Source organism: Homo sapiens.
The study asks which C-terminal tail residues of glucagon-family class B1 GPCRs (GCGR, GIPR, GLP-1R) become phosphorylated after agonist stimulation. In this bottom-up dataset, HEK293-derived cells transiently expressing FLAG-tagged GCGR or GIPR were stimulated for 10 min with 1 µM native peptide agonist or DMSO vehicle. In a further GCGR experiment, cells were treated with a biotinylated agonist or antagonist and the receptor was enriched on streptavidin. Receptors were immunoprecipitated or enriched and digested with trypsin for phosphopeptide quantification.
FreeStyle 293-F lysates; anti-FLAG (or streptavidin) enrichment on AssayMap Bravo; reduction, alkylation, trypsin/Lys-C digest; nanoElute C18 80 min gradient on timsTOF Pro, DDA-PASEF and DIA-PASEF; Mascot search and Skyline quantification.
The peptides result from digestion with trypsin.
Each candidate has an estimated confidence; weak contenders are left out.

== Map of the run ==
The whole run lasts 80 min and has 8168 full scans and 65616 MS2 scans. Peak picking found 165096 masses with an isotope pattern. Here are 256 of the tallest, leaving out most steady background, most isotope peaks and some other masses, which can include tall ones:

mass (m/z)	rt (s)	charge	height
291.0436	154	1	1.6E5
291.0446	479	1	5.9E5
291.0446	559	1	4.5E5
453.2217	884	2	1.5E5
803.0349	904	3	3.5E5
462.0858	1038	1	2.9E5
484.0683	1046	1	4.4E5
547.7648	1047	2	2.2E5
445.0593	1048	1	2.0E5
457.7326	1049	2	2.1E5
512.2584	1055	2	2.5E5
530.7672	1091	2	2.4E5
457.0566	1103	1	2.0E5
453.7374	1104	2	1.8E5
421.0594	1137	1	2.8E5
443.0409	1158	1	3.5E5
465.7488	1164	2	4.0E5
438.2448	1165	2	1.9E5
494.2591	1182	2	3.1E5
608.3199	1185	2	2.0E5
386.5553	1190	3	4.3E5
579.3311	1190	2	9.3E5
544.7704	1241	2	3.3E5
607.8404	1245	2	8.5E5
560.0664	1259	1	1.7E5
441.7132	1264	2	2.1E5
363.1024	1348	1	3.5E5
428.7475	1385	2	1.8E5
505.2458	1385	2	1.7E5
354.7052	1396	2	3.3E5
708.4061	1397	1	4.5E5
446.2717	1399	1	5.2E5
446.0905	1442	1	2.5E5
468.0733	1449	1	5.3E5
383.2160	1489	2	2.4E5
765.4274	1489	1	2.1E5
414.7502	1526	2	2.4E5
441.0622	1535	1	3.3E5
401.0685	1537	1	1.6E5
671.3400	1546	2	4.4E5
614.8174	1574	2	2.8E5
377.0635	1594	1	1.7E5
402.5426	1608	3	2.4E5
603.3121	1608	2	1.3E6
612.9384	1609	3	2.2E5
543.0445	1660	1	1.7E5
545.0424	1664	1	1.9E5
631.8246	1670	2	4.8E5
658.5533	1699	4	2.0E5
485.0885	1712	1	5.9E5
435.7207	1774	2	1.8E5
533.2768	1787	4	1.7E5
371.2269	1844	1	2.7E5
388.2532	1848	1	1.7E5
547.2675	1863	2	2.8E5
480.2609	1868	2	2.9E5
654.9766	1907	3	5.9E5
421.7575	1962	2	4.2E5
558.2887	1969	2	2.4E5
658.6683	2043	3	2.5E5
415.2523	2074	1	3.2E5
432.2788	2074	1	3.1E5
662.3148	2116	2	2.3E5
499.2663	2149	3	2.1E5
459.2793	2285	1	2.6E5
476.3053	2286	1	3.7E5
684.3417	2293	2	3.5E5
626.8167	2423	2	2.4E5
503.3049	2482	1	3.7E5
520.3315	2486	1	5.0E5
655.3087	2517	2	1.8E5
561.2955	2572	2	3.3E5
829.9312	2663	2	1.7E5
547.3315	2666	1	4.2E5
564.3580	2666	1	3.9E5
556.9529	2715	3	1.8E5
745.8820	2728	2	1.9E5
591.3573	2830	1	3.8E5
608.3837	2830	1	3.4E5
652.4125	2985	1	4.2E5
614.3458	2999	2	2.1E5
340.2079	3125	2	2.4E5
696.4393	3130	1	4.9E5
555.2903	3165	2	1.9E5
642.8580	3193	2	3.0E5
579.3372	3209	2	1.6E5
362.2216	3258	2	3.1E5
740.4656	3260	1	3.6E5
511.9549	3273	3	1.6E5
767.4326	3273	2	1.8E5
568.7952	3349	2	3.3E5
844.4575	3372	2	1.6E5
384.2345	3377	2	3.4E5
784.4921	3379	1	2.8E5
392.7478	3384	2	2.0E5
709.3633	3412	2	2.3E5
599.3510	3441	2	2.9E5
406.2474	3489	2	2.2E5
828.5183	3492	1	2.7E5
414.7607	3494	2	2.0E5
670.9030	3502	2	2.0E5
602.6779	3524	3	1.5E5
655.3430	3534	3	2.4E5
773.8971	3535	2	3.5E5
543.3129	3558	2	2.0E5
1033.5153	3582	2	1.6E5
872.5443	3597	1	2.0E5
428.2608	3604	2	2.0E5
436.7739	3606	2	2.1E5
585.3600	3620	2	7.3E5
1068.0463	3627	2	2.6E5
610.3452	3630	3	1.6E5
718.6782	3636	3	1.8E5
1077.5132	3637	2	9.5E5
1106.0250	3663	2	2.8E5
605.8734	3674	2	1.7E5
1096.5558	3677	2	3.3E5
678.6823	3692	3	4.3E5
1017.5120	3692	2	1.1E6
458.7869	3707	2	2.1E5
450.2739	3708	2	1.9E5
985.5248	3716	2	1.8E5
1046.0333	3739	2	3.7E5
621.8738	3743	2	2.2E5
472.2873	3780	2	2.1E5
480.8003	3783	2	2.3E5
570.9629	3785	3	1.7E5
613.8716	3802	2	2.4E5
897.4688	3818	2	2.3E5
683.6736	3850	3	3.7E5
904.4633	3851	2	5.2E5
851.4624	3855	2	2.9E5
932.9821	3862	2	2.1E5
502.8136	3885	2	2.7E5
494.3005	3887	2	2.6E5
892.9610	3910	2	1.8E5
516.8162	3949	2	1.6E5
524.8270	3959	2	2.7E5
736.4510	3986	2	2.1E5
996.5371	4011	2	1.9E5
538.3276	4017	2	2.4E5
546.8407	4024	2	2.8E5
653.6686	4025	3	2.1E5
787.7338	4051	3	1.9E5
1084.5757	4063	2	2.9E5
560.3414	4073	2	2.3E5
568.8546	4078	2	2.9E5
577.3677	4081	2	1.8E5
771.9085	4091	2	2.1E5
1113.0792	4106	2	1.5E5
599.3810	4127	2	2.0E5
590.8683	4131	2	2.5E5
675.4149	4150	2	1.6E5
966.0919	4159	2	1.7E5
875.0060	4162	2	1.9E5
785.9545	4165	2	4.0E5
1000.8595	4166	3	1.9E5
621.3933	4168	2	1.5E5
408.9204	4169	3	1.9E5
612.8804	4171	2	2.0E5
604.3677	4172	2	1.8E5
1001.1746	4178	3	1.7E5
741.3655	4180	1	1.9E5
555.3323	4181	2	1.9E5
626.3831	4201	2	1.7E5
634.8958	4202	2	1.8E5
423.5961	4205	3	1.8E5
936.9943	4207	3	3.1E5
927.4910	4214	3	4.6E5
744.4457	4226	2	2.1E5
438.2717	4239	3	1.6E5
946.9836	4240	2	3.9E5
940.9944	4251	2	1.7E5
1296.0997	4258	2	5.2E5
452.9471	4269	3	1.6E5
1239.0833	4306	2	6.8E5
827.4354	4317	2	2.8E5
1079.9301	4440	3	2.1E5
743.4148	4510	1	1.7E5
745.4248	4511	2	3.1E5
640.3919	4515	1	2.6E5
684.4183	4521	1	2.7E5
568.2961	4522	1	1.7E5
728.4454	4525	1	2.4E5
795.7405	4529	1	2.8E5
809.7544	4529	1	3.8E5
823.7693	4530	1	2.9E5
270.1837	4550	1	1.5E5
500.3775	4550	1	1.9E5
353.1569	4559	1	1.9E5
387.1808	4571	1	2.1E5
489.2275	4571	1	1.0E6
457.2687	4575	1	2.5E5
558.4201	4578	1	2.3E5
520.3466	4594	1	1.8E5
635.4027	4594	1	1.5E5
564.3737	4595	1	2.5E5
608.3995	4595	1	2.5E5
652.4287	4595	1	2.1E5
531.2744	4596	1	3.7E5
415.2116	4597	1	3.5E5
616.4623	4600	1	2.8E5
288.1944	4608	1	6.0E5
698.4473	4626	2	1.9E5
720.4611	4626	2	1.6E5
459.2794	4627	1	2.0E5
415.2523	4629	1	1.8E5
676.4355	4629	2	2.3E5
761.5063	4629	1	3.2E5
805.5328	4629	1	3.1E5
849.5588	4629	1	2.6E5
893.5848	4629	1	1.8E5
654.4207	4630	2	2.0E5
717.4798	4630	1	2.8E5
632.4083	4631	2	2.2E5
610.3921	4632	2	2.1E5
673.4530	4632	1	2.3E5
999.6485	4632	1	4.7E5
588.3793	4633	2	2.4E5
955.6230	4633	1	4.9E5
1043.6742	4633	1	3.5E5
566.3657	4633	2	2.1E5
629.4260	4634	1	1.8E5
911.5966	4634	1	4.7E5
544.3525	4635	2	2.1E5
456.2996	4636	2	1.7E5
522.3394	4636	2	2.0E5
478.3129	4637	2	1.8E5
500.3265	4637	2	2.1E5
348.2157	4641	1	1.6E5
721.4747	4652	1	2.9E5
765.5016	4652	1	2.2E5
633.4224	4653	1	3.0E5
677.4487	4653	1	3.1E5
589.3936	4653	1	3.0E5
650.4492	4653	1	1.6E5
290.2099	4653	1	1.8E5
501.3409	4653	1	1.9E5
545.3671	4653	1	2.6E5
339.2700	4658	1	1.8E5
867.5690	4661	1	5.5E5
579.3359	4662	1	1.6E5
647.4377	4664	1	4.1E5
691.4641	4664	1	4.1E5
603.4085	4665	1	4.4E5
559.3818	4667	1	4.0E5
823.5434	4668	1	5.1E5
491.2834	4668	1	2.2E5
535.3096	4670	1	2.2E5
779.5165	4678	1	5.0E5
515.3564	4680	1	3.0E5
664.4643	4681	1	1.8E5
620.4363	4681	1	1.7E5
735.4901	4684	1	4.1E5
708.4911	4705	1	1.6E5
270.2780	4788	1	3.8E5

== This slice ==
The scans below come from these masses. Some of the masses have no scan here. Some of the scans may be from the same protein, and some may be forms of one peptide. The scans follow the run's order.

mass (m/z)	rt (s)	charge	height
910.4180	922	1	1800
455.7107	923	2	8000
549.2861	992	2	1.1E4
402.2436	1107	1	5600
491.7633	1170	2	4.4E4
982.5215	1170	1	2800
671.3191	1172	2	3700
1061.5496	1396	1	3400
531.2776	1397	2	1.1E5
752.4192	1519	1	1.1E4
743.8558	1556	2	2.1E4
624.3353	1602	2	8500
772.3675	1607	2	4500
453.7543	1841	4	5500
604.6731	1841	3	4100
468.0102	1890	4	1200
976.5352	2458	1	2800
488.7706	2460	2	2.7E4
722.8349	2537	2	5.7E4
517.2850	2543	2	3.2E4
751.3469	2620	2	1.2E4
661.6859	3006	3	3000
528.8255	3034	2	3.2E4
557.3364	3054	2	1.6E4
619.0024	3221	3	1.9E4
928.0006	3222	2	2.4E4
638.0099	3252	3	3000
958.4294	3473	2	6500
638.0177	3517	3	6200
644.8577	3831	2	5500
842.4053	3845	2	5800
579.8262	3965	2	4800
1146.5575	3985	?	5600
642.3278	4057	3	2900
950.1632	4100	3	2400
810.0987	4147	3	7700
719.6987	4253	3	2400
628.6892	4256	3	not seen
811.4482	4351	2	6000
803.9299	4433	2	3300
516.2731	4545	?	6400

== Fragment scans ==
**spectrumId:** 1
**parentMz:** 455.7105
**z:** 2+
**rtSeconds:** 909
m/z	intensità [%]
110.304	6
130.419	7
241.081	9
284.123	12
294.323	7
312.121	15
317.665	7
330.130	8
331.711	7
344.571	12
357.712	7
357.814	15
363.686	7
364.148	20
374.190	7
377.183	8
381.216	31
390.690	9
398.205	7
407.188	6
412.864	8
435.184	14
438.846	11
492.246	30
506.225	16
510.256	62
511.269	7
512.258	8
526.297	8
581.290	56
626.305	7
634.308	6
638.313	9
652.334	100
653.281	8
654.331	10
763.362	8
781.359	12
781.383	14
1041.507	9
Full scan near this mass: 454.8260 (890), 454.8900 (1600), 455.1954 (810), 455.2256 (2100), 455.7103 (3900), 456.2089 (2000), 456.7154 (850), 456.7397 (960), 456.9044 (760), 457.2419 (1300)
Ions assigned: 381.216 (y(3)) | 510.256 (y(4)) | 581.290 (y(5)) | 652.334 (y(6)) | 781.383 (y(7)) | 330.130 (b(3)) | 492.246 (y(4)-H2O) | 634.308 (y(6)-H2O) | 317.665 (y(6)-H2O²⁺) | 763.362 (y(7)-H2O) | 241.081 (b(2)-H2O) | 312.121 (b(3)-H2O)
Peptide call: EEAAEYAK
Certainty: 99%
Other possibilities: nothing close

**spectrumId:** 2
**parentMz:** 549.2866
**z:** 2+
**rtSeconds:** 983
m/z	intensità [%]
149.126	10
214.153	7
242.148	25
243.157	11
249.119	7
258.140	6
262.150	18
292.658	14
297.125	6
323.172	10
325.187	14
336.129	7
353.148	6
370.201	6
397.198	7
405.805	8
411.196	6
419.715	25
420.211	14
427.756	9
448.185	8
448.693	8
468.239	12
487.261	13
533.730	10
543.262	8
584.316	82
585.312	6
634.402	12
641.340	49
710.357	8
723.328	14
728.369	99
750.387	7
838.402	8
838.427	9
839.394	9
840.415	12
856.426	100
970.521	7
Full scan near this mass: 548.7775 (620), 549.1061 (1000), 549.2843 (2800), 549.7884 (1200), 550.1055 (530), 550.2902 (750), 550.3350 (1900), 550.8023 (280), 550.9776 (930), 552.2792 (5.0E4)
Ions assigned: 262.150 (y(2)) | 487.261 (y(4)) | 584.316 (y(5)) | 292.658 (y(5)²⁺) | 641.340 (y(6)) | 728.369 (y(7)) | 856.426 (y(8)) | 242.148 (b(2)) | 710.357 (y(7)-H2O) | 838.427 (y(8)-H2O) | 839.394 (y(8)-NH3) | 419.715 (y(8)-H2O²⁺) | 420.211 (y(8)-NH3²⁺) | 214.153 (a(2)) | 323.172 (int. PPQ)
Peptide call: [Carbamidomethyl]-ALQSGPPQSR
Certainty: 70%
Other possibilities: something else (30%)

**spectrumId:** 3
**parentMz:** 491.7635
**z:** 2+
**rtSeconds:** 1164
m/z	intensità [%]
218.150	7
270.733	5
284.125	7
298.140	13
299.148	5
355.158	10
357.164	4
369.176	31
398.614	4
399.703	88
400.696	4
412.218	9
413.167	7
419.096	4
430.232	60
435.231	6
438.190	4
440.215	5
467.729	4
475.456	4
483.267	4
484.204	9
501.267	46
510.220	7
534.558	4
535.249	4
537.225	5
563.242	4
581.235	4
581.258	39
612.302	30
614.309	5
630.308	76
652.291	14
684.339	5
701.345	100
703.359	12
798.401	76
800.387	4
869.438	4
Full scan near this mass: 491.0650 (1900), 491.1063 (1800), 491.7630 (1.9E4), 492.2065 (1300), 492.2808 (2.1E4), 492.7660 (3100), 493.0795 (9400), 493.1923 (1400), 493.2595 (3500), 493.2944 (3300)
Ions assigned: 218.150 (y(2)) | 430.232 (y(4)) | 501.267 (y(5)) | 630.308 (y(6)) | 701.345 (y(7)) | 798.401 (y(8)) | 399.703 (y(8)²⁺) | 869.438 (y(9)) | 412.218 (y(4)-H2O) | 612.302 (y(6)-H2O) | 284.125 (int. APD) | 298.140 (int. PAE) | 369.176 (int. APAE) | 413.167 (int. EAPD) | 581.258 (int. PAEAPD)
Peptide call: IAPAEAPDAK
Certainty: 99%
Other possibilities: nothing close

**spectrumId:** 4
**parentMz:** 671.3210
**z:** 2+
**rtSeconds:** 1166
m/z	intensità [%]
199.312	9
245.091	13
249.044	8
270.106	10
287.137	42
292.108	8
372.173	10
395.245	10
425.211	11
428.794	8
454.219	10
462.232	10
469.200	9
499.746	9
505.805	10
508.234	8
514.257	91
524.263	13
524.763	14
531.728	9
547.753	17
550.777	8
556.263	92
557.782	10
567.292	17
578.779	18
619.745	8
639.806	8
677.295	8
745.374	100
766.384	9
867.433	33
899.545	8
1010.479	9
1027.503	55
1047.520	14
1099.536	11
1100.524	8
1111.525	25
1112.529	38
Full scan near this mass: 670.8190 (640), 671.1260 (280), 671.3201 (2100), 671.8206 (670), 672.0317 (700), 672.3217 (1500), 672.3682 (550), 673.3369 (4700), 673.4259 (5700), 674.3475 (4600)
Ions assigned: 745.374 (y(7)) | 1027.503 (y(10)) | 514.257 (y(10)²⁺) | 469.200 (b(6)) | 1010.479 (y(10)-NH3) | 677.295 (b(8)-NH3)
Peptide call: GEGAPGQPAEDSVK
Certainty: 60%
Other possibilities: something else (40%)

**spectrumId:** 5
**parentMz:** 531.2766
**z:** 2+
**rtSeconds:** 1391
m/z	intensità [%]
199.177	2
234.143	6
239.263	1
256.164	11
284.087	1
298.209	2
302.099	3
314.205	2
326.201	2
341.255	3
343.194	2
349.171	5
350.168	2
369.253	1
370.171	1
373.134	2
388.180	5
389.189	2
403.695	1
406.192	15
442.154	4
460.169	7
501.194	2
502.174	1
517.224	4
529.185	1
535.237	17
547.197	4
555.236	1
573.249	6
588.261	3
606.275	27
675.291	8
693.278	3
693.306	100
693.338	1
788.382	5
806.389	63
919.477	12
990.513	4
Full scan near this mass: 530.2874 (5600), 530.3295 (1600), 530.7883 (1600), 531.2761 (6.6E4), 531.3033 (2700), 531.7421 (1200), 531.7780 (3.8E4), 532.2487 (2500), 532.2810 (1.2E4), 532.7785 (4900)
Ions assigned: 234.143 (y(2)) | 349.171 (y(3)) | 406.192 (y(4)) | 535.237 (y(5)) | 606.275 (y(6)) | 693.306 (y(7)) | 806.389 (y(8)) | 403.695 (y(8)²⁺) | 919.477 (y(9)) | 990.513 (y(10)) | 256.164 (b(3)) | 369.253 (b(4)) | 388.180 (y(4)-H2O) | 517.224 (y(5)-H2O) | 588.261 (y(6)-H2O) | 675.291 (y(7)-H2O) | 788.382 (y(8)-H2O) | 341.255 (a(4)) | 284.087 (int. EGD-H2O) | 302.099 (int. EGD) | 314.205 (int. IIS) | 373.134 (int. AEGD)
Peptide call: AAIISAEGDSK
Certainty: 99%
Other possibilities: nothing close

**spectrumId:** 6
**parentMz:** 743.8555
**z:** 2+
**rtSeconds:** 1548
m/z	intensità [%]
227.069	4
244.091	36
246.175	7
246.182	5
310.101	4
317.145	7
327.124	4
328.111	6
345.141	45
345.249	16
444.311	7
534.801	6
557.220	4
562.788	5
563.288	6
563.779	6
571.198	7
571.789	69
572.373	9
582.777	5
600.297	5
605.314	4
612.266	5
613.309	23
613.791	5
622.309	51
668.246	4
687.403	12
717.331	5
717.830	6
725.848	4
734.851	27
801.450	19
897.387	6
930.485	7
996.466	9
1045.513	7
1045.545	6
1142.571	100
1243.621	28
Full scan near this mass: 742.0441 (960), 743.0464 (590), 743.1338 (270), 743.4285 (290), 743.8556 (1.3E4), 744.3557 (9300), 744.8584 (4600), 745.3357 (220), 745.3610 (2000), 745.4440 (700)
Ions assigned: 246.182 (y(2)) | 345.249 (y(3)) | 444.311 (y(4)) | 572.373 (y(5)) | 687.403 (y(6)) | 801.450 (y(7)) | 930.485 (y(8)) | 1045.513 (y(9)) | 1142.571 (y(10)) | 571.789 (y(10)²⁺) | 1243.621 (y(11)) | 622.309 (y(11)²⁺) | 244.091 (b(2)) | 345.141 (b(3)) | 557.220 (b(5)) | 562.788 (y(10)-H2O²⁺) | 613.309 (y(11)-H2O²⁺) | 613.791 (y(11)-NH3²⁺) | 227.069 (b(2)-NH3) | 327.124 (b(3)-H2O) | 328.111 (b(3)-NH3) | 668.246 (b(6)-H2O) | 317.145 (a(3)) | 734.851 (precursor-H2O²⁺) | 571.198 (int. PDEND)
Peptide call: DQTPDENDQVVVK
Certainty: 99%
Other possibilities: nothing close

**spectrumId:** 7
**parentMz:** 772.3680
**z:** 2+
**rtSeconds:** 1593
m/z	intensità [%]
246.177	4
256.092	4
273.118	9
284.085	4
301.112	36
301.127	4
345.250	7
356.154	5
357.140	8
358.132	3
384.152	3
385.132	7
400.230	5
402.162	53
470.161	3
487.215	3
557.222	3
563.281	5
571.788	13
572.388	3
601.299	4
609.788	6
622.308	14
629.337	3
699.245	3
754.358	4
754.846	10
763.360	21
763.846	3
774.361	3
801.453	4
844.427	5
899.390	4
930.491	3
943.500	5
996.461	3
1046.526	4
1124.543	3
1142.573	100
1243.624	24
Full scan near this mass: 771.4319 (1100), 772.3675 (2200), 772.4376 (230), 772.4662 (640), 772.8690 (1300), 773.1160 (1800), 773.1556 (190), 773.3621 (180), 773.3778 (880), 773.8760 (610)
Against scan 6, this peptide measures about 57.03 Da heavier. Recurring here: that scan's y(2), y(3), y(7), y(8), y(10), y(10)²⁺, y(11) and y(11)²⁺. Shifted by that mass: that scan's b(2) to 301.112, b(3) to 402.162.
Ions assigned: 246.177 (y(2)) | 345.250 (y(3)) | 801.453 (y(7)) | 930.491 (y(8)) | 1142.573 (y(10)) | 571.788 (y(10)²⁺) | 1243.624 (y(11)) | 622.308 (y(11)²⁺) | 301.112 (b(2)) | 402.162 (b(3)) | 1124.543 (y(10)-H2O) | 563.281 (y(10)-NH3²⁺) | 284.085 (b(2)-NH3) | 384.152 (b(3)-H2O) | 385.132 (b(3)-NH3) | 273.118 (a(2)) | 763.360 (precursor-H2O²⁺) | 763.846 (precursor-NH3²⁺)
Peptide call: [Carbamidomethyl]-DQTPDENDQVVVK
Certainty: 70%
Other possibilities: something else (30%)

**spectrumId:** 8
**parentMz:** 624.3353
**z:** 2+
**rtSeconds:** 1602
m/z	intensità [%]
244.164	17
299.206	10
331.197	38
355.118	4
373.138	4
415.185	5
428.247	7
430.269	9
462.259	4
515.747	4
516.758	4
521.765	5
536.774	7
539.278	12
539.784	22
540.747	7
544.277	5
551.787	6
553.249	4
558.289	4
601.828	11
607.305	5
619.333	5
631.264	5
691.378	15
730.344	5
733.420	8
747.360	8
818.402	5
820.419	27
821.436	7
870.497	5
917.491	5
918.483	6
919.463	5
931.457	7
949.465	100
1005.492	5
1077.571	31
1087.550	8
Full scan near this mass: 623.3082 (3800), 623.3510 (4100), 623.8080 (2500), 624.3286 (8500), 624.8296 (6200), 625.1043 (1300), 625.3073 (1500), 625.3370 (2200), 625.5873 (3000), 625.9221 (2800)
Ions assigned: 244.164 (y(2)) | 331.197 (y(3)) | 430.269 (y(4)) | 691.378 (y(6)) | 820.419 (y(7)) | 949.465 (y(8)) | 1077.571 (y(9)) | 539.278 (y(9)²⁺) | 299.206 (b(2)) | 428.247 (b(3)) | 818.402 (b(6)) | 931.457 (y(8)-H2O)
Peptide call: [Carbamidomethyl]-IKEENFVSPK
Certainty: 85%
Other possibilities: something else (15%)

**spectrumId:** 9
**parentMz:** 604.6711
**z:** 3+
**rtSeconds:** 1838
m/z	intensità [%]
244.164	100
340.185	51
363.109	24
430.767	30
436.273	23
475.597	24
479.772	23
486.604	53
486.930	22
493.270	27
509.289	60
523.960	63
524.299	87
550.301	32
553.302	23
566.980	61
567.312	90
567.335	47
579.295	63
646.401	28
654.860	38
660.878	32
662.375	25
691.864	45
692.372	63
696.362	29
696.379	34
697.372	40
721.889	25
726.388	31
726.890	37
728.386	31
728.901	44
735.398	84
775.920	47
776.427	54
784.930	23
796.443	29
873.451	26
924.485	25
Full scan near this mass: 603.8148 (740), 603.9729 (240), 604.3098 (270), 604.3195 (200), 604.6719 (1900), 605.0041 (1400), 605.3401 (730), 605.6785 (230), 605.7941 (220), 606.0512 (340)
Ions assigned: 244.164 (y(2)) | 567.335 (y(5)) | 696.362 (y(6)) | 924.485 (y(8)) | 728.901 (y(13)²⁺) | 566.980 (y(15)³⁺) | 493.270 (b(4)) | 550.301 (b(5)) | 509.289 (b(9)²⁺) | 691.864 (b(12)²⁺) | 735.398 (b(13)²⁺) | 784.930 (b(14)²⁺) | 726.388 (b(13)-H2O²⁺) | 726.890 (b(13)-NH3²⁺) | 775.920 (b(14)-H2O²⁺) | 776.427 (b(14)-NH3²⁺) | 567.312 (y(15)³⁺ iso1) | 692.372 (b(12)²⁺ iso1)
Peptide call: IELHGKPIEVEHSVPK
Certainty: 99%
Other possibilities: nothing close

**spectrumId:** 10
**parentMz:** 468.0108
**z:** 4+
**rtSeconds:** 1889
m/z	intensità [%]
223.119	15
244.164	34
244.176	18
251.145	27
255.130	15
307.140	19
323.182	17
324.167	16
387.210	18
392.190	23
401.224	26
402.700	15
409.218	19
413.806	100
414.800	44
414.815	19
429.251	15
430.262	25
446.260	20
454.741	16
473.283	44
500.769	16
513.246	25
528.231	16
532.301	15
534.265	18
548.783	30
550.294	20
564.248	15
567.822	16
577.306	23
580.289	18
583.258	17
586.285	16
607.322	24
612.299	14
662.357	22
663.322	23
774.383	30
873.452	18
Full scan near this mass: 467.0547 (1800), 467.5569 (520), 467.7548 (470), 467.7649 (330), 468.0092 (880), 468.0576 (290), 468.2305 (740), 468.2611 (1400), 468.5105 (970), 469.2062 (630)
Ions assigned: no ion series assigned
Peptide call: not identified

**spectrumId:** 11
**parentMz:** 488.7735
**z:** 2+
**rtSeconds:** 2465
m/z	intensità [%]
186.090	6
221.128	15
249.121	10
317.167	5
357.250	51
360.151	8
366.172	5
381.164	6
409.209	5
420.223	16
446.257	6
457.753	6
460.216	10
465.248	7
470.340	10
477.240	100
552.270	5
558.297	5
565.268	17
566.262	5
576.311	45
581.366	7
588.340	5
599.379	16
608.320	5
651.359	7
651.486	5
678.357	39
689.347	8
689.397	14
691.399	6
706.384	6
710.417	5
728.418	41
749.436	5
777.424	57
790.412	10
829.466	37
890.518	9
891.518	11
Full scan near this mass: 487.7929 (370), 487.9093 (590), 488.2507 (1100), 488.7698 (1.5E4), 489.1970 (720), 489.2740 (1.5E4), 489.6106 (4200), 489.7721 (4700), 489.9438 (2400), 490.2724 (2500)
Ions assigned: 357.250 (y(3)) | 470.340 (y(4)) | 599.379 (y(5)) | 728.418 (y(6)) | 829.466 (y(7)) | 249.121 (b(2)) | 581.366 (y(5)-H2O) | 710.417 (y(6)-H2O) | 360.151 (b(3)-H2O) | 221.128 (a(2))
Peptide call: FTEEIPLK
Certainty: 99%
Other possibilities: nothing close

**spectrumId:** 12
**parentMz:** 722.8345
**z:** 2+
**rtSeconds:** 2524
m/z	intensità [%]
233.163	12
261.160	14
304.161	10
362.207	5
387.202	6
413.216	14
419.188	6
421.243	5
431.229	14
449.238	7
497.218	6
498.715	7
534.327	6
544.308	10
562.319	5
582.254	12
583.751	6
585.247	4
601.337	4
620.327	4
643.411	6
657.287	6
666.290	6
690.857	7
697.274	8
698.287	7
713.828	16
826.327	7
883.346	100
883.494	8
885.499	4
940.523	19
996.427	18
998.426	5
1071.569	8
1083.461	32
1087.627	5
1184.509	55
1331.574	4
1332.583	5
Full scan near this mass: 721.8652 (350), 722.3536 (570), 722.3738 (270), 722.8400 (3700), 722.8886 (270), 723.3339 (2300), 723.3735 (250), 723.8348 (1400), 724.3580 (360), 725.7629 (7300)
Ions assigned: 304.161 (y(2)) | 419.188 (y(3)) | 582.254 (y(4)) | 697.274 (y(5)) | 826.327 (y(6)) | 883.346 (y(7)) | 996.427 (y(8)) | 498.715 (y(8)²⁺) | 1083.461 (y(9)) | 1184.509 (y(10)) | 1331.574 (y(11)) | 666.290 (y(11)²⁺) | 261.160 (b(2)) | 362.207 (b(3)) | 449.238 (b(4)) | 562.319 (b(5)) | 583.751 (y(10)-H2O²⁺) | 657.287 (y(11)-H2O²⁺) | 431.229 (b(4)-H2O) | 544.308 (b(5)-H2O) | 601.337 (b(6)-H2O) | 233.163 (a(2)) | 421.243 (a(4)) | 534.327 (a(5)) | 713.828 (precursor-H2O²⁺) | 1332.583 (y(11) iso1)
Peptide call: IFTSIGEDYDER
Certainty: 99%
Other possibilities: nothing close

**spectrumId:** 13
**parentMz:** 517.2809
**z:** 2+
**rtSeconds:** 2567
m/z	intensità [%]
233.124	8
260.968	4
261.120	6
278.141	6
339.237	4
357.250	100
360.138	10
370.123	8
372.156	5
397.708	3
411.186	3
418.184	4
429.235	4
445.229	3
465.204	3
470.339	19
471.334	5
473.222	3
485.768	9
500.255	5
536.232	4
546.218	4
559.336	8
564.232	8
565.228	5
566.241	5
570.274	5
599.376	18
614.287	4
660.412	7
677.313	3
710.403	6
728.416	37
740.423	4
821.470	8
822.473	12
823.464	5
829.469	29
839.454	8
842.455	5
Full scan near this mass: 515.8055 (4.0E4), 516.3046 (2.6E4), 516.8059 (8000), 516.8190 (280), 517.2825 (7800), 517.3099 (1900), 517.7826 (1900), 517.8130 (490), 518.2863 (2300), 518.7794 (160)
Relative to scan 11, this peptide measures about 57.01 Da heavier. Shared peaks include scan 11's y(3), y(4), y(5), y(6) and y(7).
Ions assigned: 357.250 (y(3)) | 470.339 (y(4)) | 599.376 (y(5)) | 728.416 (y(6)) | 829.469 (y(7)) | 564.232 (b(4)) | 677.313 (b(5)) | 339.237 (y(3)-H2O) | 710.403 (y(6)-H2O) | 546.218 (b(4)-H2O) | 536.232 (a(4)) | 360.138 (int. TEE) | 473.222 (int. TEEI)
Peptide call: [Carbamidomethyl]-FTEEIPLK
Certainty: 85%
Other possibilities: something else (15%)

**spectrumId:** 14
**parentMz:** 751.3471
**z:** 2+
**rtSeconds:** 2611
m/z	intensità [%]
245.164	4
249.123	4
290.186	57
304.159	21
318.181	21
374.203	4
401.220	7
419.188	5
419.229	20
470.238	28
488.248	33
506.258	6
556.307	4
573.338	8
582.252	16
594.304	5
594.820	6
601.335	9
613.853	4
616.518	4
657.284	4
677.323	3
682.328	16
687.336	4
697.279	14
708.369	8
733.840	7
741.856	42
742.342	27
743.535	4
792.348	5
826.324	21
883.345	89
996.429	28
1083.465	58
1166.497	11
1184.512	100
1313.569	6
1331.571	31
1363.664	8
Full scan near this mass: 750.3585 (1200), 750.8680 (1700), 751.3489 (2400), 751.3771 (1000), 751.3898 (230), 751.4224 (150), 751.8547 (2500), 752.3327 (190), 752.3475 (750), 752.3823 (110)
Relative to scan 12, the neutral mass is about 57.03 Da heavier. Recurring here: that scan's y(4), y(5), y(6), y(7), y(8), y(9), y(10) and y(11). Moved by the same mass: that scan's b(2) to 318.181, b(3) to 419.229, b(4) to 506.258.
Ions assigned: 304.159 (y(2)) | 419.188 (y(3)) | 582.252 (y(4)) | 697.279 (y(5)) | 826.324 (y(6)) | 883.345 (y(7)) | 996.429 (y(8)) | 1083.465 (y(9)) | 1184.512 (y(10)) | 1331.571 (y(11)) | 318.181 (b(2)) | 419.229 (b(3)) | 506.258 (b(4)) | 1166.497 (y(10)-H2O) | 1313.569 (y(11)-H2O) | 657.284 (y(11)-H2O²⁺) | 401.220 (b(3)-H2O) | 488.248 (b(4)-H2O) | 601.335 (b(5)-H2O) | 290.186 (a(2)) | 742.342 (precursor-H2O²⁺) | 249.123 (int. FT)
Peptide call: [Carbamidomethyl]-IFTSIGEDYDER
Certainty: 85%
Other possibilities: something else (15%)

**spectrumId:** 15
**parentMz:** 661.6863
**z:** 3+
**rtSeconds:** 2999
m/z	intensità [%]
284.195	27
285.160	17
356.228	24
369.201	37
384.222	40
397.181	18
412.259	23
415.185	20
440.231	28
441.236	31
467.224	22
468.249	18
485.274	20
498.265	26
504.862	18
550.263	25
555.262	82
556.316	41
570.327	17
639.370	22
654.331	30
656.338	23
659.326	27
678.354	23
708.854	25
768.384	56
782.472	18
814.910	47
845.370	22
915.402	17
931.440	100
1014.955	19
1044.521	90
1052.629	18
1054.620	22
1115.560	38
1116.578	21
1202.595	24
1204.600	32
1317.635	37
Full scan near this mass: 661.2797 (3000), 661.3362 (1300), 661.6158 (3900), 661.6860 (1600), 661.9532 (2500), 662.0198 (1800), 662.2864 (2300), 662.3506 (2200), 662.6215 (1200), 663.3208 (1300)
Ions assigned: 369.201 (y(3)) | 440.231 (y(4)) | 555.262 (y(5)) | 654.331 (y(6)) | 768.384 (y(7)) | 931.440 (y(8)) | 1044.521 (y(9)) | 1115.560 (y(10)) | 1202.595 (y(11)) | 814.910 (y(16)²⁺) | 284.195 (b(3)) | 412.259 (b(5)) | 1052.629 (b(12))
Peptide call: LAVAGGVVNSALYNVDAGHR
Certainty: 99%
Other possibilities: nothing close

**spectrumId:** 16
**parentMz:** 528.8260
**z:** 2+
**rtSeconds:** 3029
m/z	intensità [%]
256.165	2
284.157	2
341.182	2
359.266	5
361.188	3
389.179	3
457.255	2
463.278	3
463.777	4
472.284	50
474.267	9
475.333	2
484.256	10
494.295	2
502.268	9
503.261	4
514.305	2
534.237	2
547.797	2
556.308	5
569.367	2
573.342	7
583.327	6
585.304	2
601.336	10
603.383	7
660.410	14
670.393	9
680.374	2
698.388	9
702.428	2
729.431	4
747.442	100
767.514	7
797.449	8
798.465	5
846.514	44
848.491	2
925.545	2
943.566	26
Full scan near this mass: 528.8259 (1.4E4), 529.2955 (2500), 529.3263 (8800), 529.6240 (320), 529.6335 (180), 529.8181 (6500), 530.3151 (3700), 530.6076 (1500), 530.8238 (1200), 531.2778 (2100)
Ions assigned: 359.266 (y(3)) | 603.383 (y(5)) | 660.410 (y(6)) | 747.442 (y(7)) | 846.514 (y(8)) | 943.566 (y(9)) | 472.284 (y(9)²⁺) | 698.388 (b(7)) | 729.431 (y(7)-H2O) | 925.545 (y(9)-H2O) | 463.278 (y(9)-H2O²⁺) | 463.777 (y(9)-NH3²⁺) | 680.374 (b(7)-H2O) | 670.393 (a(7)) | 341.182 (int. PVSG) | 585.304 (int. PVSGPF)
Peptide call: IPVSGPFLVK
Certainty: 99%
Other possibilities: nothing close

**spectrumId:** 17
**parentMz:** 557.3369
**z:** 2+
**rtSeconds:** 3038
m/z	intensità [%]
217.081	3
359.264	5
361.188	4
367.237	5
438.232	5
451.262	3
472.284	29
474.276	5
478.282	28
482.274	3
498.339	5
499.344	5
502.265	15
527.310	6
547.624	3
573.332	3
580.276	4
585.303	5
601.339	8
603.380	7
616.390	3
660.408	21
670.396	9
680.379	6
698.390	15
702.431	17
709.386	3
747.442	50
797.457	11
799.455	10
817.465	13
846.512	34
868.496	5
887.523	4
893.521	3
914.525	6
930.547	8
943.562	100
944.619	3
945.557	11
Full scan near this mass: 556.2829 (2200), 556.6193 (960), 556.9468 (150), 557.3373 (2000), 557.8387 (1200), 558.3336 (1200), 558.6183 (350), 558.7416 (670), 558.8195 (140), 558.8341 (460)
Against scan 16, the neutral mass is about 57.02 Da heavier. The peaks in common include scan 16's y(3), y(5), y(6), y(7), y(8), y(9) and y(9)²⁺.
Ions assigned: 359.264 (y(3)) | 603.380 (y(5)) | 660.408 (y(6)) | 747.442 (y(7)) | 846.512 (y(8)) | 943.562 (y(9)) | 472.284 (y(9)²⁺) | 367.237 (b(3)) | 868.496 (b(8)) | 438.232 (int. PVSGP) | 585.303 (int. PVSGPF)
Peptide call: [Carbamidomethyl]-IPVSGPFLVK
Certainty: 90%
Other possibilities: nothing close

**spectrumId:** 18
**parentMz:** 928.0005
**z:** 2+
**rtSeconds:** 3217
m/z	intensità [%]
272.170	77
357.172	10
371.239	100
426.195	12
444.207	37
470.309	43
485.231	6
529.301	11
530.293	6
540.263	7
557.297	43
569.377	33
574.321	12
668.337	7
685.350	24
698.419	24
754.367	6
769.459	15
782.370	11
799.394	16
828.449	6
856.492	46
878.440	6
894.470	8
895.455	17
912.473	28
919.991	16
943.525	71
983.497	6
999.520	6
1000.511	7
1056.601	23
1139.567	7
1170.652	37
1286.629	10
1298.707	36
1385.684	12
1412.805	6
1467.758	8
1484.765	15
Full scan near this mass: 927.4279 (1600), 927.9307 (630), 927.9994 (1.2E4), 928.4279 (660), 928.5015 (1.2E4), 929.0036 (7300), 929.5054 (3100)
Ions assigned: 272.170 (y(2)) | 371.239 (y(3)) | 470.309 (y(4)) | 569.377 (y(5)) | 698.419 (y(6)) | 769.459 (y(7)) | 856.492 (y(8)) | 943.525 (y(9)) | 1056.601 (y(10)) | 1170.652 (y(11)) | 1298.707 (y(12)) | 444.207 (b(4)) | 557.297 (b(5)) | 685.350 (b(6)) | 799.394 (b(7)) | 912.473 (b(8)) | 999.520 (b(9)) | 1286.629 (b(12)) | 1385.684 (b(13)) | 1484.765 (b(14)) | 426.195 (b(4)-H2O) | 540.263 (b(5)-NH3) | 668.337 (b(6)-NH3) | 782.370 (b(7)-NH3) | 894.470 (b(8)-H2O) | 895.455 (b(8)-NH3) | 1139.567 (b(11)-H2O) | 1467.758 (b(14)-NH3) | 529.301 (a(5))
Peptide call: TVNELQNLSSAEVVVPR
Certainty: 99%
Other possibilities: nothing close

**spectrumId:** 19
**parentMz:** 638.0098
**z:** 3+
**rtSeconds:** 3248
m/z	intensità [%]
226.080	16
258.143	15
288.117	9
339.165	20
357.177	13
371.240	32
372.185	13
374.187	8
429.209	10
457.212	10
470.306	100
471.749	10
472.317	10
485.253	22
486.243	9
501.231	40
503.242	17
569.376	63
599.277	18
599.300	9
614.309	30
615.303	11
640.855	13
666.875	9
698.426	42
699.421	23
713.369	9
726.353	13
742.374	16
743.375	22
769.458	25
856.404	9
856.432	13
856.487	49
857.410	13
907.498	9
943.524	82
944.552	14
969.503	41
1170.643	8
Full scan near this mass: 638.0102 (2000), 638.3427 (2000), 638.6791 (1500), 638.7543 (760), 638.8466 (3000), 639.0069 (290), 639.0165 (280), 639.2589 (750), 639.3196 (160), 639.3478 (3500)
Against scan 18, the neutral mass is about 57.02 Da heavier. The peaks in common include scan 18's y(3), y(4), y(5), y(6), y(7), y(8), y(9) and y(11). Shifted by that mass: scan 18's b(4) to 501.231, b(5) to 614.309, b(6) to 742.374, b(7) to 856.404, b(8) to 969.503.
Ions assigned: 371.240 (y(3)) | 470.306 (y(4)) | 569.376 (y(5)) | 698.426 (y(6)) | 769.458 (y(7)) | 856.487 (y(8)) | 943.524 (y(9)) | 1170.643 (y(11)) | 258.143 (b(2)) | 372.185 (b(3)) | 501.231 (b(4)) | 614.309 (b(5)) | 742.374 (b(6)) | 856.404 (b(7)) | 969.503 (b(8)) | 640.855 (y(12)-H2O²⁺) | 288.117 (int. SAE) | 339.165 (int. NEL-H2O) | 357.177 (int. NEL)
Peptide call: [Carbamidomethyl]-TVNELQNLSSAEVVVPR
Certainty: 65%
Other possibilities: something else (35%)

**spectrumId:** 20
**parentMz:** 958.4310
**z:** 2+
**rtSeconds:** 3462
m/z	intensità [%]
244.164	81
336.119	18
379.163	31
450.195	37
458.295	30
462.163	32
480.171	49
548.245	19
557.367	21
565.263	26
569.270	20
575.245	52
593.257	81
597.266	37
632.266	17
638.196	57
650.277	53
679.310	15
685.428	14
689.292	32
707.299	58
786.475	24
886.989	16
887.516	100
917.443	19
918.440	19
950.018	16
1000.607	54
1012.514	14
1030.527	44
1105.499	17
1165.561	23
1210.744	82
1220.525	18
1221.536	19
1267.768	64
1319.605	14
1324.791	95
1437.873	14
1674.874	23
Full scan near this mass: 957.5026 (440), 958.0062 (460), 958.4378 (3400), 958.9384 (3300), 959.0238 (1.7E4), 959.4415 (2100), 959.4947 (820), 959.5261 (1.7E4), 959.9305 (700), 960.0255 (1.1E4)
Ions assigned: 1105.499 (y(9)) | 1220.525 (y(10)) | 1319.605 (y(11)) | 379.163 (b(3)) | 450.195 (b(4)) | 597.266 (b(5)) | 569.270 (a(5)) | 1221.536 (y(10) iso1)
Peptide call: [Carbamidomethyl]-TGYAFVDC[Carbamidomethyl]PDESWALK
Certainty: 40%
Other possibilities: something else (60%)

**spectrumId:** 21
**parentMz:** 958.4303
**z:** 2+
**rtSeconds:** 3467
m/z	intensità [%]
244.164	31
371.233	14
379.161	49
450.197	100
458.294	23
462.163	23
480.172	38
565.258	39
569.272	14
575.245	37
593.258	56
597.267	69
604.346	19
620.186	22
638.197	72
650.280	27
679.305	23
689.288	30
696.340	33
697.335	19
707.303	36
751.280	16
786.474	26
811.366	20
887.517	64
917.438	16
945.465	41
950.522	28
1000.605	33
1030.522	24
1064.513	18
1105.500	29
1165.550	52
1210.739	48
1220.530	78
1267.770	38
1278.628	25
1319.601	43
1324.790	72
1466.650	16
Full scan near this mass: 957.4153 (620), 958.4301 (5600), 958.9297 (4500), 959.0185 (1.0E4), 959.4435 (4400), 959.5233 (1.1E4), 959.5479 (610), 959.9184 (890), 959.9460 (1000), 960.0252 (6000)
Ions assigned: 604.346 (y(5)) | 945.465 (y(8)) | 1105.500 (y(9)) | 1220.530 (y(10)) | 1319.601 (y(11)) | 1466.650 (y(12)) | 379.161 (b(3)) | 450.197 (b(4)) | 597.267 (b(5)) | 696.340 (b(6)) | 811.366 (b(7)) | 569.272 (a(5))
Peptide call: [Carbamidomethyl]-TGYAFVDC[Carbamidomethyl]PDESWALK
Certainty: 40%
Other possibilities: something else (60%)

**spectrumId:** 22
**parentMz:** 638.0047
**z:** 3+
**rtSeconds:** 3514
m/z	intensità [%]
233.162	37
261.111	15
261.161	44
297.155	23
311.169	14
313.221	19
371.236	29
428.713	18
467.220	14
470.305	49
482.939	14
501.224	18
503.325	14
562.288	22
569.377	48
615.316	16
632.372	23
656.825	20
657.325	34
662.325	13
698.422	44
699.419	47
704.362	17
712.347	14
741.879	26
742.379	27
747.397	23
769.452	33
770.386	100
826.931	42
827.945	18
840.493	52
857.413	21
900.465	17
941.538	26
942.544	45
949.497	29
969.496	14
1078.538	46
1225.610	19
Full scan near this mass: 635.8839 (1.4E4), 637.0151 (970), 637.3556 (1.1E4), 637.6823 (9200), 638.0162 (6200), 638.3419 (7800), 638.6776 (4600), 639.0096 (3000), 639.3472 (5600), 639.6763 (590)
Relative to scan 18, this peptide measures about 57.01 Da heavier. The peaks in common include that scan's y(3), y(4), y(5), y(6) and y(7). Moved by the same mass: scan 18's b(4) to 501.224, b(8) to 969.496.
Ions assigned: 371.236 (y(3)) | 470.305 (y(4)) | 569.377 (y(5)) | 698.422 (y(6)) | 769.452 (y(7)) | 827.945 (y(15)²⁺) | 501.224 (b(4)) | 742.379 (b(6)) | 969.496 (b(8))
Peptide call: [Carbamidomethyl]-TVNELQNLSSAEVVVPR
Certainty: 55%
Other possibilities: TVNE[Carbamidomethyl]LQNLSSAEVVVPR (10%); something else (35%)
Same sequence; the site is what is uncertain.

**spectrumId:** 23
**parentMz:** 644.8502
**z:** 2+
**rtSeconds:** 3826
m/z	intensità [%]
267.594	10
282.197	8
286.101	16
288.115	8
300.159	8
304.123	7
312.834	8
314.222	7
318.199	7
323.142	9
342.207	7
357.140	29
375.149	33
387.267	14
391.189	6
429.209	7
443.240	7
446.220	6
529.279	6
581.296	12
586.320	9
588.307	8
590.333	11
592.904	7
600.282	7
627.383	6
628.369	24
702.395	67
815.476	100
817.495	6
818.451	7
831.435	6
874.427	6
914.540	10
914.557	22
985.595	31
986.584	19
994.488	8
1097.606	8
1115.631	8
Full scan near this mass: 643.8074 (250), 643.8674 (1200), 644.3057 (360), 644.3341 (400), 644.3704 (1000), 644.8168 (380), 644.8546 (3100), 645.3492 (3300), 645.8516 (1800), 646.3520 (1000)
Ions assigned: 387.267 (y(3)) | 702.395 (y(5)) | 815.476 (y(6)) | 914.540 (y(7)) | 985.595 (y(8)) | 375.149 (b(4)) | 1097.606 (y(9)-NH3) | 286.101 (b(3)-H2O) | 357.140 (b(4)-H2O) | 288.115 (int. SEA) | 429.209 (int. IWE)
Peptide call: SSEAVIWEVLR
Certainty: 99%
Other possibilities: nothing close

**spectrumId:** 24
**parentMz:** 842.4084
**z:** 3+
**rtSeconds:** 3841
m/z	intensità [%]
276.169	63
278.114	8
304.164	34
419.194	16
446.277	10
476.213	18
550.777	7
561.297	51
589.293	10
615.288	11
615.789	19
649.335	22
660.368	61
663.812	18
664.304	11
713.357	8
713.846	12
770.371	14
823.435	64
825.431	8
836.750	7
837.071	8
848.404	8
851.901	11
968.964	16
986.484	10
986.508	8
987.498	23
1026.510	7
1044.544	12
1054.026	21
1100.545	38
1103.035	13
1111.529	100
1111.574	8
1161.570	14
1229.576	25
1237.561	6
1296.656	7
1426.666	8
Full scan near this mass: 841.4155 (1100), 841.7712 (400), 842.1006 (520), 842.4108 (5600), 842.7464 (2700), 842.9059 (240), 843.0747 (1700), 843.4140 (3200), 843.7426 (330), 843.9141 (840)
Ions assigned: 446.277 (y(4)) | 561.297 (y(5)) | 660.368 (y(6)) | 823.435 (y(7)) | 986.484 (y(8)) | 1100.545 (y(9)) | 550.777 (y(9)²⁺) | 1296.656 (y(11)) | 968.964 (y(17)²⁺) | 1054.026 (y(19)²⁺) | 1111.529 (y(20)²⁺) | 304.164 (b(2)) | 419.194 (b(3)) | 476.213 (b(4)) | 589.293 (b(5)) | 1229.576 (b(11)) | 615.288 (b(11)²⁺) | 663.812 (b(12)²⁺) | 713.357 (b(13)²⁺) | 770.371 (b(14)²⁺) | 851.901 (b(15)²⁺) | 1103.035 (y(20)-NH3²⁺) | 276.169 (a(2)) | 836.750 (precursor-NH3³⁺) | 278.114 (int. NY)
Peptide call: [Carbamidomethyl]-FVDGLMIHSGDPVNYYVDTAVR
Certainty: 60%
Other possibilities: something else (40%)

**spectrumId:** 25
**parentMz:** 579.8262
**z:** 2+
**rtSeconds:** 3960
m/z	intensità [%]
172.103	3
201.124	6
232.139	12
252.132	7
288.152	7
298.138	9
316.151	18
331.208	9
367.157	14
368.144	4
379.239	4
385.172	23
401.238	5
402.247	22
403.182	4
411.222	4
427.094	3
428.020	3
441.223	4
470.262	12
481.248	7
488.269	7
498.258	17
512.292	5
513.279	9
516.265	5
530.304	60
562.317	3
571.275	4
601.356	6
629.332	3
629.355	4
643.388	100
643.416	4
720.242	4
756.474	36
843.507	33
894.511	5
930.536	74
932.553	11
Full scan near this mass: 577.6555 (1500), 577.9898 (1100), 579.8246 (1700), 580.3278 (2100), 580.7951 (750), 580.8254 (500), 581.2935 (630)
Ions assigned: 232.139 (y(2)) | 331.208 (y(3)) | 402.247 (y(4)) | 530.304 (y(5)) | 643.388 (y(6)) | 756.474 (y(7)) | 843.507 (y(8)) | 930.536 (y(9)) | 316.151 (b(3)) | 403.182 (b(4)) | 516.265 (b(5)) | 629.355 (b(6)) | 513.279 (y(5)-NH3) | 298.138 (b(3)-H2O) | 385.172 (b(4)-H2O) | 498.258 (b(5)-H2O) | 201.124 (a(2)) | 288.152 (a(3)) | 488.269 (a(5)) | 601.356 (a(6)) | 401.238 (int. LSSL)
Peptide call: DLSSLLQAVGR
Certainty: 99%
Other possibilities: nothing close

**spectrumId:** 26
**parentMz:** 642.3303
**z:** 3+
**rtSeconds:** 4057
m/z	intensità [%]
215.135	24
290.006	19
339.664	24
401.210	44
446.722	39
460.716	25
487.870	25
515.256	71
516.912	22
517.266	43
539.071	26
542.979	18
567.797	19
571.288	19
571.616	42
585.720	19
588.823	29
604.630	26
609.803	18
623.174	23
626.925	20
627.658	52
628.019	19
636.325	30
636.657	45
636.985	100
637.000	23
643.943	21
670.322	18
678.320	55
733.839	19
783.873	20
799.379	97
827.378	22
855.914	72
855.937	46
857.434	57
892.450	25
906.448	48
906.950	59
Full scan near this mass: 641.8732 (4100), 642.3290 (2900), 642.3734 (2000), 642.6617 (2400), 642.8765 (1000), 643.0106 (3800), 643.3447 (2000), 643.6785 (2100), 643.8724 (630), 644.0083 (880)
Ions assigned: 401.210 (y(3)) | 515.256 (y(4)) | 678.320 (y(5)) | 339.664 (y(5)²⁺) | 892.450 (y(7)) | 799.379 (y(13)²⁺) | 855.914 (y(14)²⁺) | 906.448 (y(15)²⁺) | 604.630 (y(15)³⁺) | 636.325 (precursor-H2O³⁺) | 636.657 (precursor-NH3³⁺) | 906.950 (y(15)²⁺ iso1)
Peptide call: ITISPLQELTLYNPER with a calcium ion in place of two protons (+37.947 Da); the site is not settled
Certainty: 40%
Other possibilities: something else (60%)

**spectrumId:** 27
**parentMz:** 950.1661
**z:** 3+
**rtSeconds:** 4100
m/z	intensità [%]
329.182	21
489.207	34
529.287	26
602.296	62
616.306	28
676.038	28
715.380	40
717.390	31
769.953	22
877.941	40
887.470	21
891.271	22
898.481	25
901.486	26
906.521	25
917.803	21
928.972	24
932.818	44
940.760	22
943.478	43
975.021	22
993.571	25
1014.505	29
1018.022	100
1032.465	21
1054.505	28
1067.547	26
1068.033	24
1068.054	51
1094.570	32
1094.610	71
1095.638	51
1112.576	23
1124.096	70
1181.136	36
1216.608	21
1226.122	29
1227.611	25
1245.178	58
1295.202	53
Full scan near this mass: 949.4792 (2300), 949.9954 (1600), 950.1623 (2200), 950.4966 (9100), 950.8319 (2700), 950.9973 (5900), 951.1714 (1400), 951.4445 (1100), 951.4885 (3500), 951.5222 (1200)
Ions assigned: 906.521 (y(7)) | 993.571 (y(8)) | 1094.610 (y(9)) | 1018.022 (y(17)²⁺) | 1067.547 (y(18)²⁺) | 1124.096 (y(19)²⁺) | 1295.202 (y(22)²⁺) | 489.207 (b(4)) | 602.296 (b(5)) | 715.380 (b(6)) | 901.486 (b(8)) | 529.287 (b(9)²⁺) | 877.941 (b(15)²⁺) | 717.390 (y(12)-NH3²⁺) | 329.182 (int. NIT) | 1068.054 (y(18)²⁺ iso1)
Peptide call: VC[Carbamidomethyl]TQLLVSRPDEENITSYLQLIEK
Certainty: 90%
Other possibilities: nothing close

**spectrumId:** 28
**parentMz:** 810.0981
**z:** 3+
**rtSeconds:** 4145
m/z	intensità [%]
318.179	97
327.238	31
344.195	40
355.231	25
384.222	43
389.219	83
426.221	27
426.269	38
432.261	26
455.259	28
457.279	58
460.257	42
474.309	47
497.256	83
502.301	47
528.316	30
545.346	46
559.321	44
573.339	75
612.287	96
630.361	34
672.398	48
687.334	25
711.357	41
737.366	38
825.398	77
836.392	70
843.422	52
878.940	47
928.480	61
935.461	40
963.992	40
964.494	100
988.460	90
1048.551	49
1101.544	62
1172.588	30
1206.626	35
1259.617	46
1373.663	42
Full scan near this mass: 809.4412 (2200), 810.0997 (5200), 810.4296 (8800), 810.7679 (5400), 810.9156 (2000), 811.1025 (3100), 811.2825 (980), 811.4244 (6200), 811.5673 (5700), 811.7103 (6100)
Ions assigned: 426.221 (y(3)) | 497.256 (y(4)) | 612.287 (y(5)) | 711.357 (y(6)) | 825.398 (y(7)) | 988.460 (y(8)) | 1101.544 (y(9)) | 1172.588 (y(10)) | 1259.617 (y(11)) | 1373.663 (y(12)) | 687.334 (y(12)²⁺) | 843.422 (y(16)²⁺) | 878.940 (y(17)²⁺) | 928.480 (y(18)²⁺) | 963.992 (y(19)²⁺) | 318.179 (b(3)) | 389.219 (b(4)) | 502.301 (b(5)) | 573.339 (b(6)) | 672.398 (b(7)) | 474.309 (a(5)) | 545.346 (a(6)) | 355.231 (int. GLAL)
Peptide call: FGLALAVAGGVVNSALYNVDAGH[Carbamidomethyl]R
Certainty: 70%
Other possibilities: something else (30%)

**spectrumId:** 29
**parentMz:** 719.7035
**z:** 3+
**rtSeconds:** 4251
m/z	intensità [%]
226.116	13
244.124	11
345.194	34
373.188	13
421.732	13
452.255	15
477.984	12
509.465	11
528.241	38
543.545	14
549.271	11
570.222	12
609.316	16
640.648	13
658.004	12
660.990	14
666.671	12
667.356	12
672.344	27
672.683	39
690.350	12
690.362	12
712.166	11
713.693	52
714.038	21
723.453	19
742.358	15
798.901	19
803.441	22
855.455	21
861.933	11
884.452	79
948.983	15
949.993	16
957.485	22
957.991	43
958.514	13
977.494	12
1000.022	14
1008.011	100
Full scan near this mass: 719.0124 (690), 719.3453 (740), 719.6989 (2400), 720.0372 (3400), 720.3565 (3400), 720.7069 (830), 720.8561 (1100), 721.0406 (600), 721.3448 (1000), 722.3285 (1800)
Ions assigned: 452.255 (y(4)) | 803.441 (y(7)) | 742.358 (y(13)²⁺) | 798.901 (y(14)²⁺) | 855.455 (y(15)²⁺) | 957.485 (y(17)²⁺) | 1008.011 (y(18)²⁺) | 672.344 (y(18)³⁺) | 977.494 (b(18)²⁺) | 948.983 (y(17)-NH3²⁺) | 226.116 (b(3)-H2O) | 373.188 (b(4)-H2O) | 713.693 (precursor-H2O³⁺) | 672.683 (y(18)³⁺ iso1) | 957.991 (y(17)²⁺ iso1)
Peptide call: AATFGLILDDVSLTHLTFGK with a calcium ion in place of two protons (+37.947 Da); the site is not settled
Certainty: 40%
Other possibilities: something else (60%)

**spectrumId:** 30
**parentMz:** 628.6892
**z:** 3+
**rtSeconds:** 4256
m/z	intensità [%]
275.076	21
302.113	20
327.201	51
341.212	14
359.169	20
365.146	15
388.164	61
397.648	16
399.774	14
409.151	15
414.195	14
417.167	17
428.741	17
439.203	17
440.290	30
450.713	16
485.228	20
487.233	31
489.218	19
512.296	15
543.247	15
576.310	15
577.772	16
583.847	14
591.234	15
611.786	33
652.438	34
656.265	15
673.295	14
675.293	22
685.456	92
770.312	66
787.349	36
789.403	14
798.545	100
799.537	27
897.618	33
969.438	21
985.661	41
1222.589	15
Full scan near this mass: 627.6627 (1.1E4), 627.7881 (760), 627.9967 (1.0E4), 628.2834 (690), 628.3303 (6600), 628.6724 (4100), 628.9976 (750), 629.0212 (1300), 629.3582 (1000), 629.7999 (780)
Ions assigned: 685.456 (y(6)) | 798.545 (y(7)) | 399.774 (y(7)²⁺) | 897.618 (y(8)) | 275.076 (b(2)) | 388.164 (b(3)) | 487.233 (b(4)) | 673.295 (b(6)) | 787.349 (b(7)) | 770.312 (b(7)-NH3) | 969.438 (b(9)-H2O) | 327.201 (int. VLN) | 414.195 (int. DANL)
Peptide call: [Carbamidomethyl]-GC[Carbamidomethyl]IVDANLSVLNLVIVK
Certainty: 85%
Other possibilities: something else (15%)

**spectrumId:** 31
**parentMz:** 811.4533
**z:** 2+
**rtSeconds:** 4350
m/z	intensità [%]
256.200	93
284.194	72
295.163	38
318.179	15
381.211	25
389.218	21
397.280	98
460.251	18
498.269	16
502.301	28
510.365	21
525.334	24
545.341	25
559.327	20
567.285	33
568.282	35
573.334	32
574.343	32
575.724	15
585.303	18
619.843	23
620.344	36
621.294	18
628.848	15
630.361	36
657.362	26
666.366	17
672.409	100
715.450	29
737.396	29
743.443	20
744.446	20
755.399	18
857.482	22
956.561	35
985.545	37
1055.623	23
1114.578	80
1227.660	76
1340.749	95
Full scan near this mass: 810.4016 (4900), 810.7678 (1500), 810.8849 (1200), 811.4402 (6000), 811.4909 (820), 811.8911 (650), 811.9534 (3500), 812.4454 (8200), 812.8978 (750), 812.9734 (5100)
Ions assigned: 295.163 (y(2)) | 567.285 (y(5)) | 318.179 (b(3)) | 389.218 (b(4)) | 502.301 (b(5)) | 573.334 (b(6)) | 672.409 (b(7)) | 743.443 (b(8)) | 857.482 (b(10)) | 956.561 (b(11)) | 1055.623 (b(12)) | 545.341 (a(6)) | 715.450 (a(8)) | 284.194 (int. LAV)
Peptide call: FGLALAVAGGVVNSALY
Certainty: 99%
Other possibilities: nothing close

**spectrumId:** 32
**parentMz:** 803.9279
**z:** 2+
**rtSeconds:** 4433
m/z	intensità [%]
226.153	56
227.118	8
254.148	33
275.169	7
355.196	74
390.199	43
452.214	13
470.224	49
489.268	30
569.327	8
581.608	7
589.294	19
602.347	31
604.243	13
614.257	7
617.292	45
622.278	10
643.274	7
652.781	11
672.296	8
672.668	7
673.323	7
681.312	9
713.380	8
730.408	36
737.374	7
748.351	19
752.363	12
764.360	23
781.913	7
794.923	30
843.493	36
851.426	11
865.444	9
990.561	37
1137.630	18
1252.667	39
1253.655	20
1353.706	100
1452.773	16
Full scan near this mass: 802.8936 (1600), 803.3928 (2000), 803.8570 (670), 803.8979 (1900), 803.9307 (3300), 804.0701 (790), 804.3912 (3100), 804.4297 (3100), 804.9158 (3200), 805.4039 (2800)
Ions assigned: 489.268 (y(4)) | 602.347 (y(5)) | 730.408 (y(6)) | 843.493 (y(7)) | 764.360 (b(6)) | 713.380 (y(6)-NH3) | 794.923 (precursor-H2O²⁺)
Peptide call: QQEQLHLQLLTQQ
Certainty: 35%
Other possibilities: something else (65%)

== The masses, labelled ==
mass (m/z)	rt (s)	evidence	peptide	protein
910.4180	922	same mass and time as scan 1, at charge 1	EEAAEYAK	RPS6
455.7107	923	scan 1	EEAAEYAK	RPS6
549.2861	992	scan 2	[Carbamidomethyl]-ALQSGPPQSR (uncertain)	IGF2BP3, if the peptide is right
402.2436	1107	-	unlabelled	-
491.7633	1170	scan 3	IAPAEAPDAK	IGF2BP3
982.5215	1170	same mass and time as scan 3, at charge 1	IAPAEAPDAK	IGF2BP3
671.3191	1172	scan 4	GEGAPGQPAEDSVK (uncertain)	FOXP4, if the peptide is right
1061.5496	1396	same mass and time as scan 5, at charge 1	AAIISAEGDSK	PHB1
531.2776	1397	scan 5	AAIISAEGDSK	PHB1
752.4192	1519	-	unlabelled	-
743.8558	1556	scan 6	DQTPDENDQVVVK	IGF2BP3
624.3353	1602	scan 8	[Carbamidomethyl]-IKEENFVSPK	IGF2BP3
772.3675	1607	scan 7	[Carbamidomethyl]-DQTPDENDQVVVK (uncertain)	IGF2BP3, if the peptide is right
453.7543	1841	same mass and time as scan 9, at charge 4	IELHGKPIEVEHSVPK	IGF2BP3
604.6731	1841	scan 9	IELHGKPIEVEHSVPK	IGF2BP3
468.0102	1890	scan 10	unlabelled	-
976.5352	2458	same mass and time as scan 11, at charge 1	FTEEIPLK	IGF2BP3
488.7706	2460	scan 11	FTEEIPLK	IGF2BP3
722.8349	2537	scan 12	IFTSIGEDYDER	PHB1
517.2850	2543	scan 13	[Carbamidomethyl]-FTEEIPLK	IGF2BP3
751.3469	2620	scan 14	[Carbamidomethyl]-IFTSIGEDYDER	PHB1
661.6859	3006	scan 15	LAVAGGVVNSALYNVDAGHR	PHB1
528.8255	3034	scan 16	IPVSGPFLVK	IGF2BP3
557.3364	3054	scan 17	[Carbamidomethyl]-IPVSGPFLVK	IGF2BP3
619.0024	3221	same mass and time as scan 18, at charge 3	TVNELQNLSSAEVVVPR	IGF2BP3
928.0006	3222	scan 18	TVNELQNLSSAEVVVPR	IGF2BP3
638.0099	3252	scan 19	[Carbamidomethyl]-TVNELQNLSSAEVVVPR (uncertain)	IGF2BP3, if the peptide is right
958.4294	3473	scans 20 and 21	[Carbamidomethyl]-TGYAFVDC[Carbamidomethyl]PDESWALK (only a guess)	IGF2BP3, if the peptide is right
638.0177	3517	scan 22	[Carbamidomethyl]-TVNELQNLSSAEVVVPR (uncertain)	IGF2BP3, if the peptide is right
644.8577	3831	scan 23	SSEAVIWEVLR	MAGED2
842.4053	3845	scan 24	[Carbamidomethyl]-FVDGLMIHSGDPVNYYVDTAVR (uncertain)	RPS3, if the peptide is right
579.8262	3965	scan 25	DLSSLLQAVGR	XPO6
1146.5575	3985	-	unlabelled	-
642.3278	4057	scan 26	ITISPLQELTLYNPER, carrying a calcium ion in place of two protons (+37.947 Da) at an undetermined site (only a guess)	IGF2BP3, if the peptide is right
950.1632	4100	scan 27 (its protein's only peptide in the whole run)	VC[Carbamidomethyl]TQLLVSRPDEENITSYLQLIEK	SAMD4B (rests on one peptide)
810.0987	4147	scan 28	FGLALAVAGGVVNSALYNVDAGH[Carbamidomethyl]R (uncertain)	PHB1, if the peptide is right
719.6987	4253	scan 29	AATFGLILDDVSLTHLTFGK, carrying a calcium ion in place of two protons (+37.947 Da) at an undetermined site (only a guess)	PHB1, if the peptide is right
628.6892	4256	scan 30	[Carbamidomethyl]-GC[Carbamidomethyl]IVDANLSVLNLVIVK	RPS6
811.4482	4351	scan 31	FGLALAVAGGVVNSALY	PHB1
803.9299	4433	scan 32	QQEQLHLQLLTQQ (only a guess)	FOXP4, if the peptide is right
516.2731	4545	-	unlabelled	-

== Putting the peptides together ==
- Scans 1 and 30: 2 peptides of Small ribosomal subunit protein eS6 (RPS6, P62753). These scans cover residues 99-115 and 204-211 of its 249 residues.
- Scans 3, 6, 8, 9, 11, 13, 16, 17 and 18: 7 peptides of Insulin-like growth factor 2 mRNA-binding protein 3 (IGF2BP3, O00425). These scans cover residues 27-36, 61-76, 273-280, 441-450, 474-483 and 509-538 of its 579 residues. Scans 2, 7, 19, 20, 21, 22 and 26 may belong here too.
- Scans 5, 12, 14, 15 and 31: 4 peptides of Prohibitin 1 (PHB1, P35232). These scans cover residues 12-35, 106-117 and 209-219 of its 272 residues. Scans 28 and 29 may belong here too.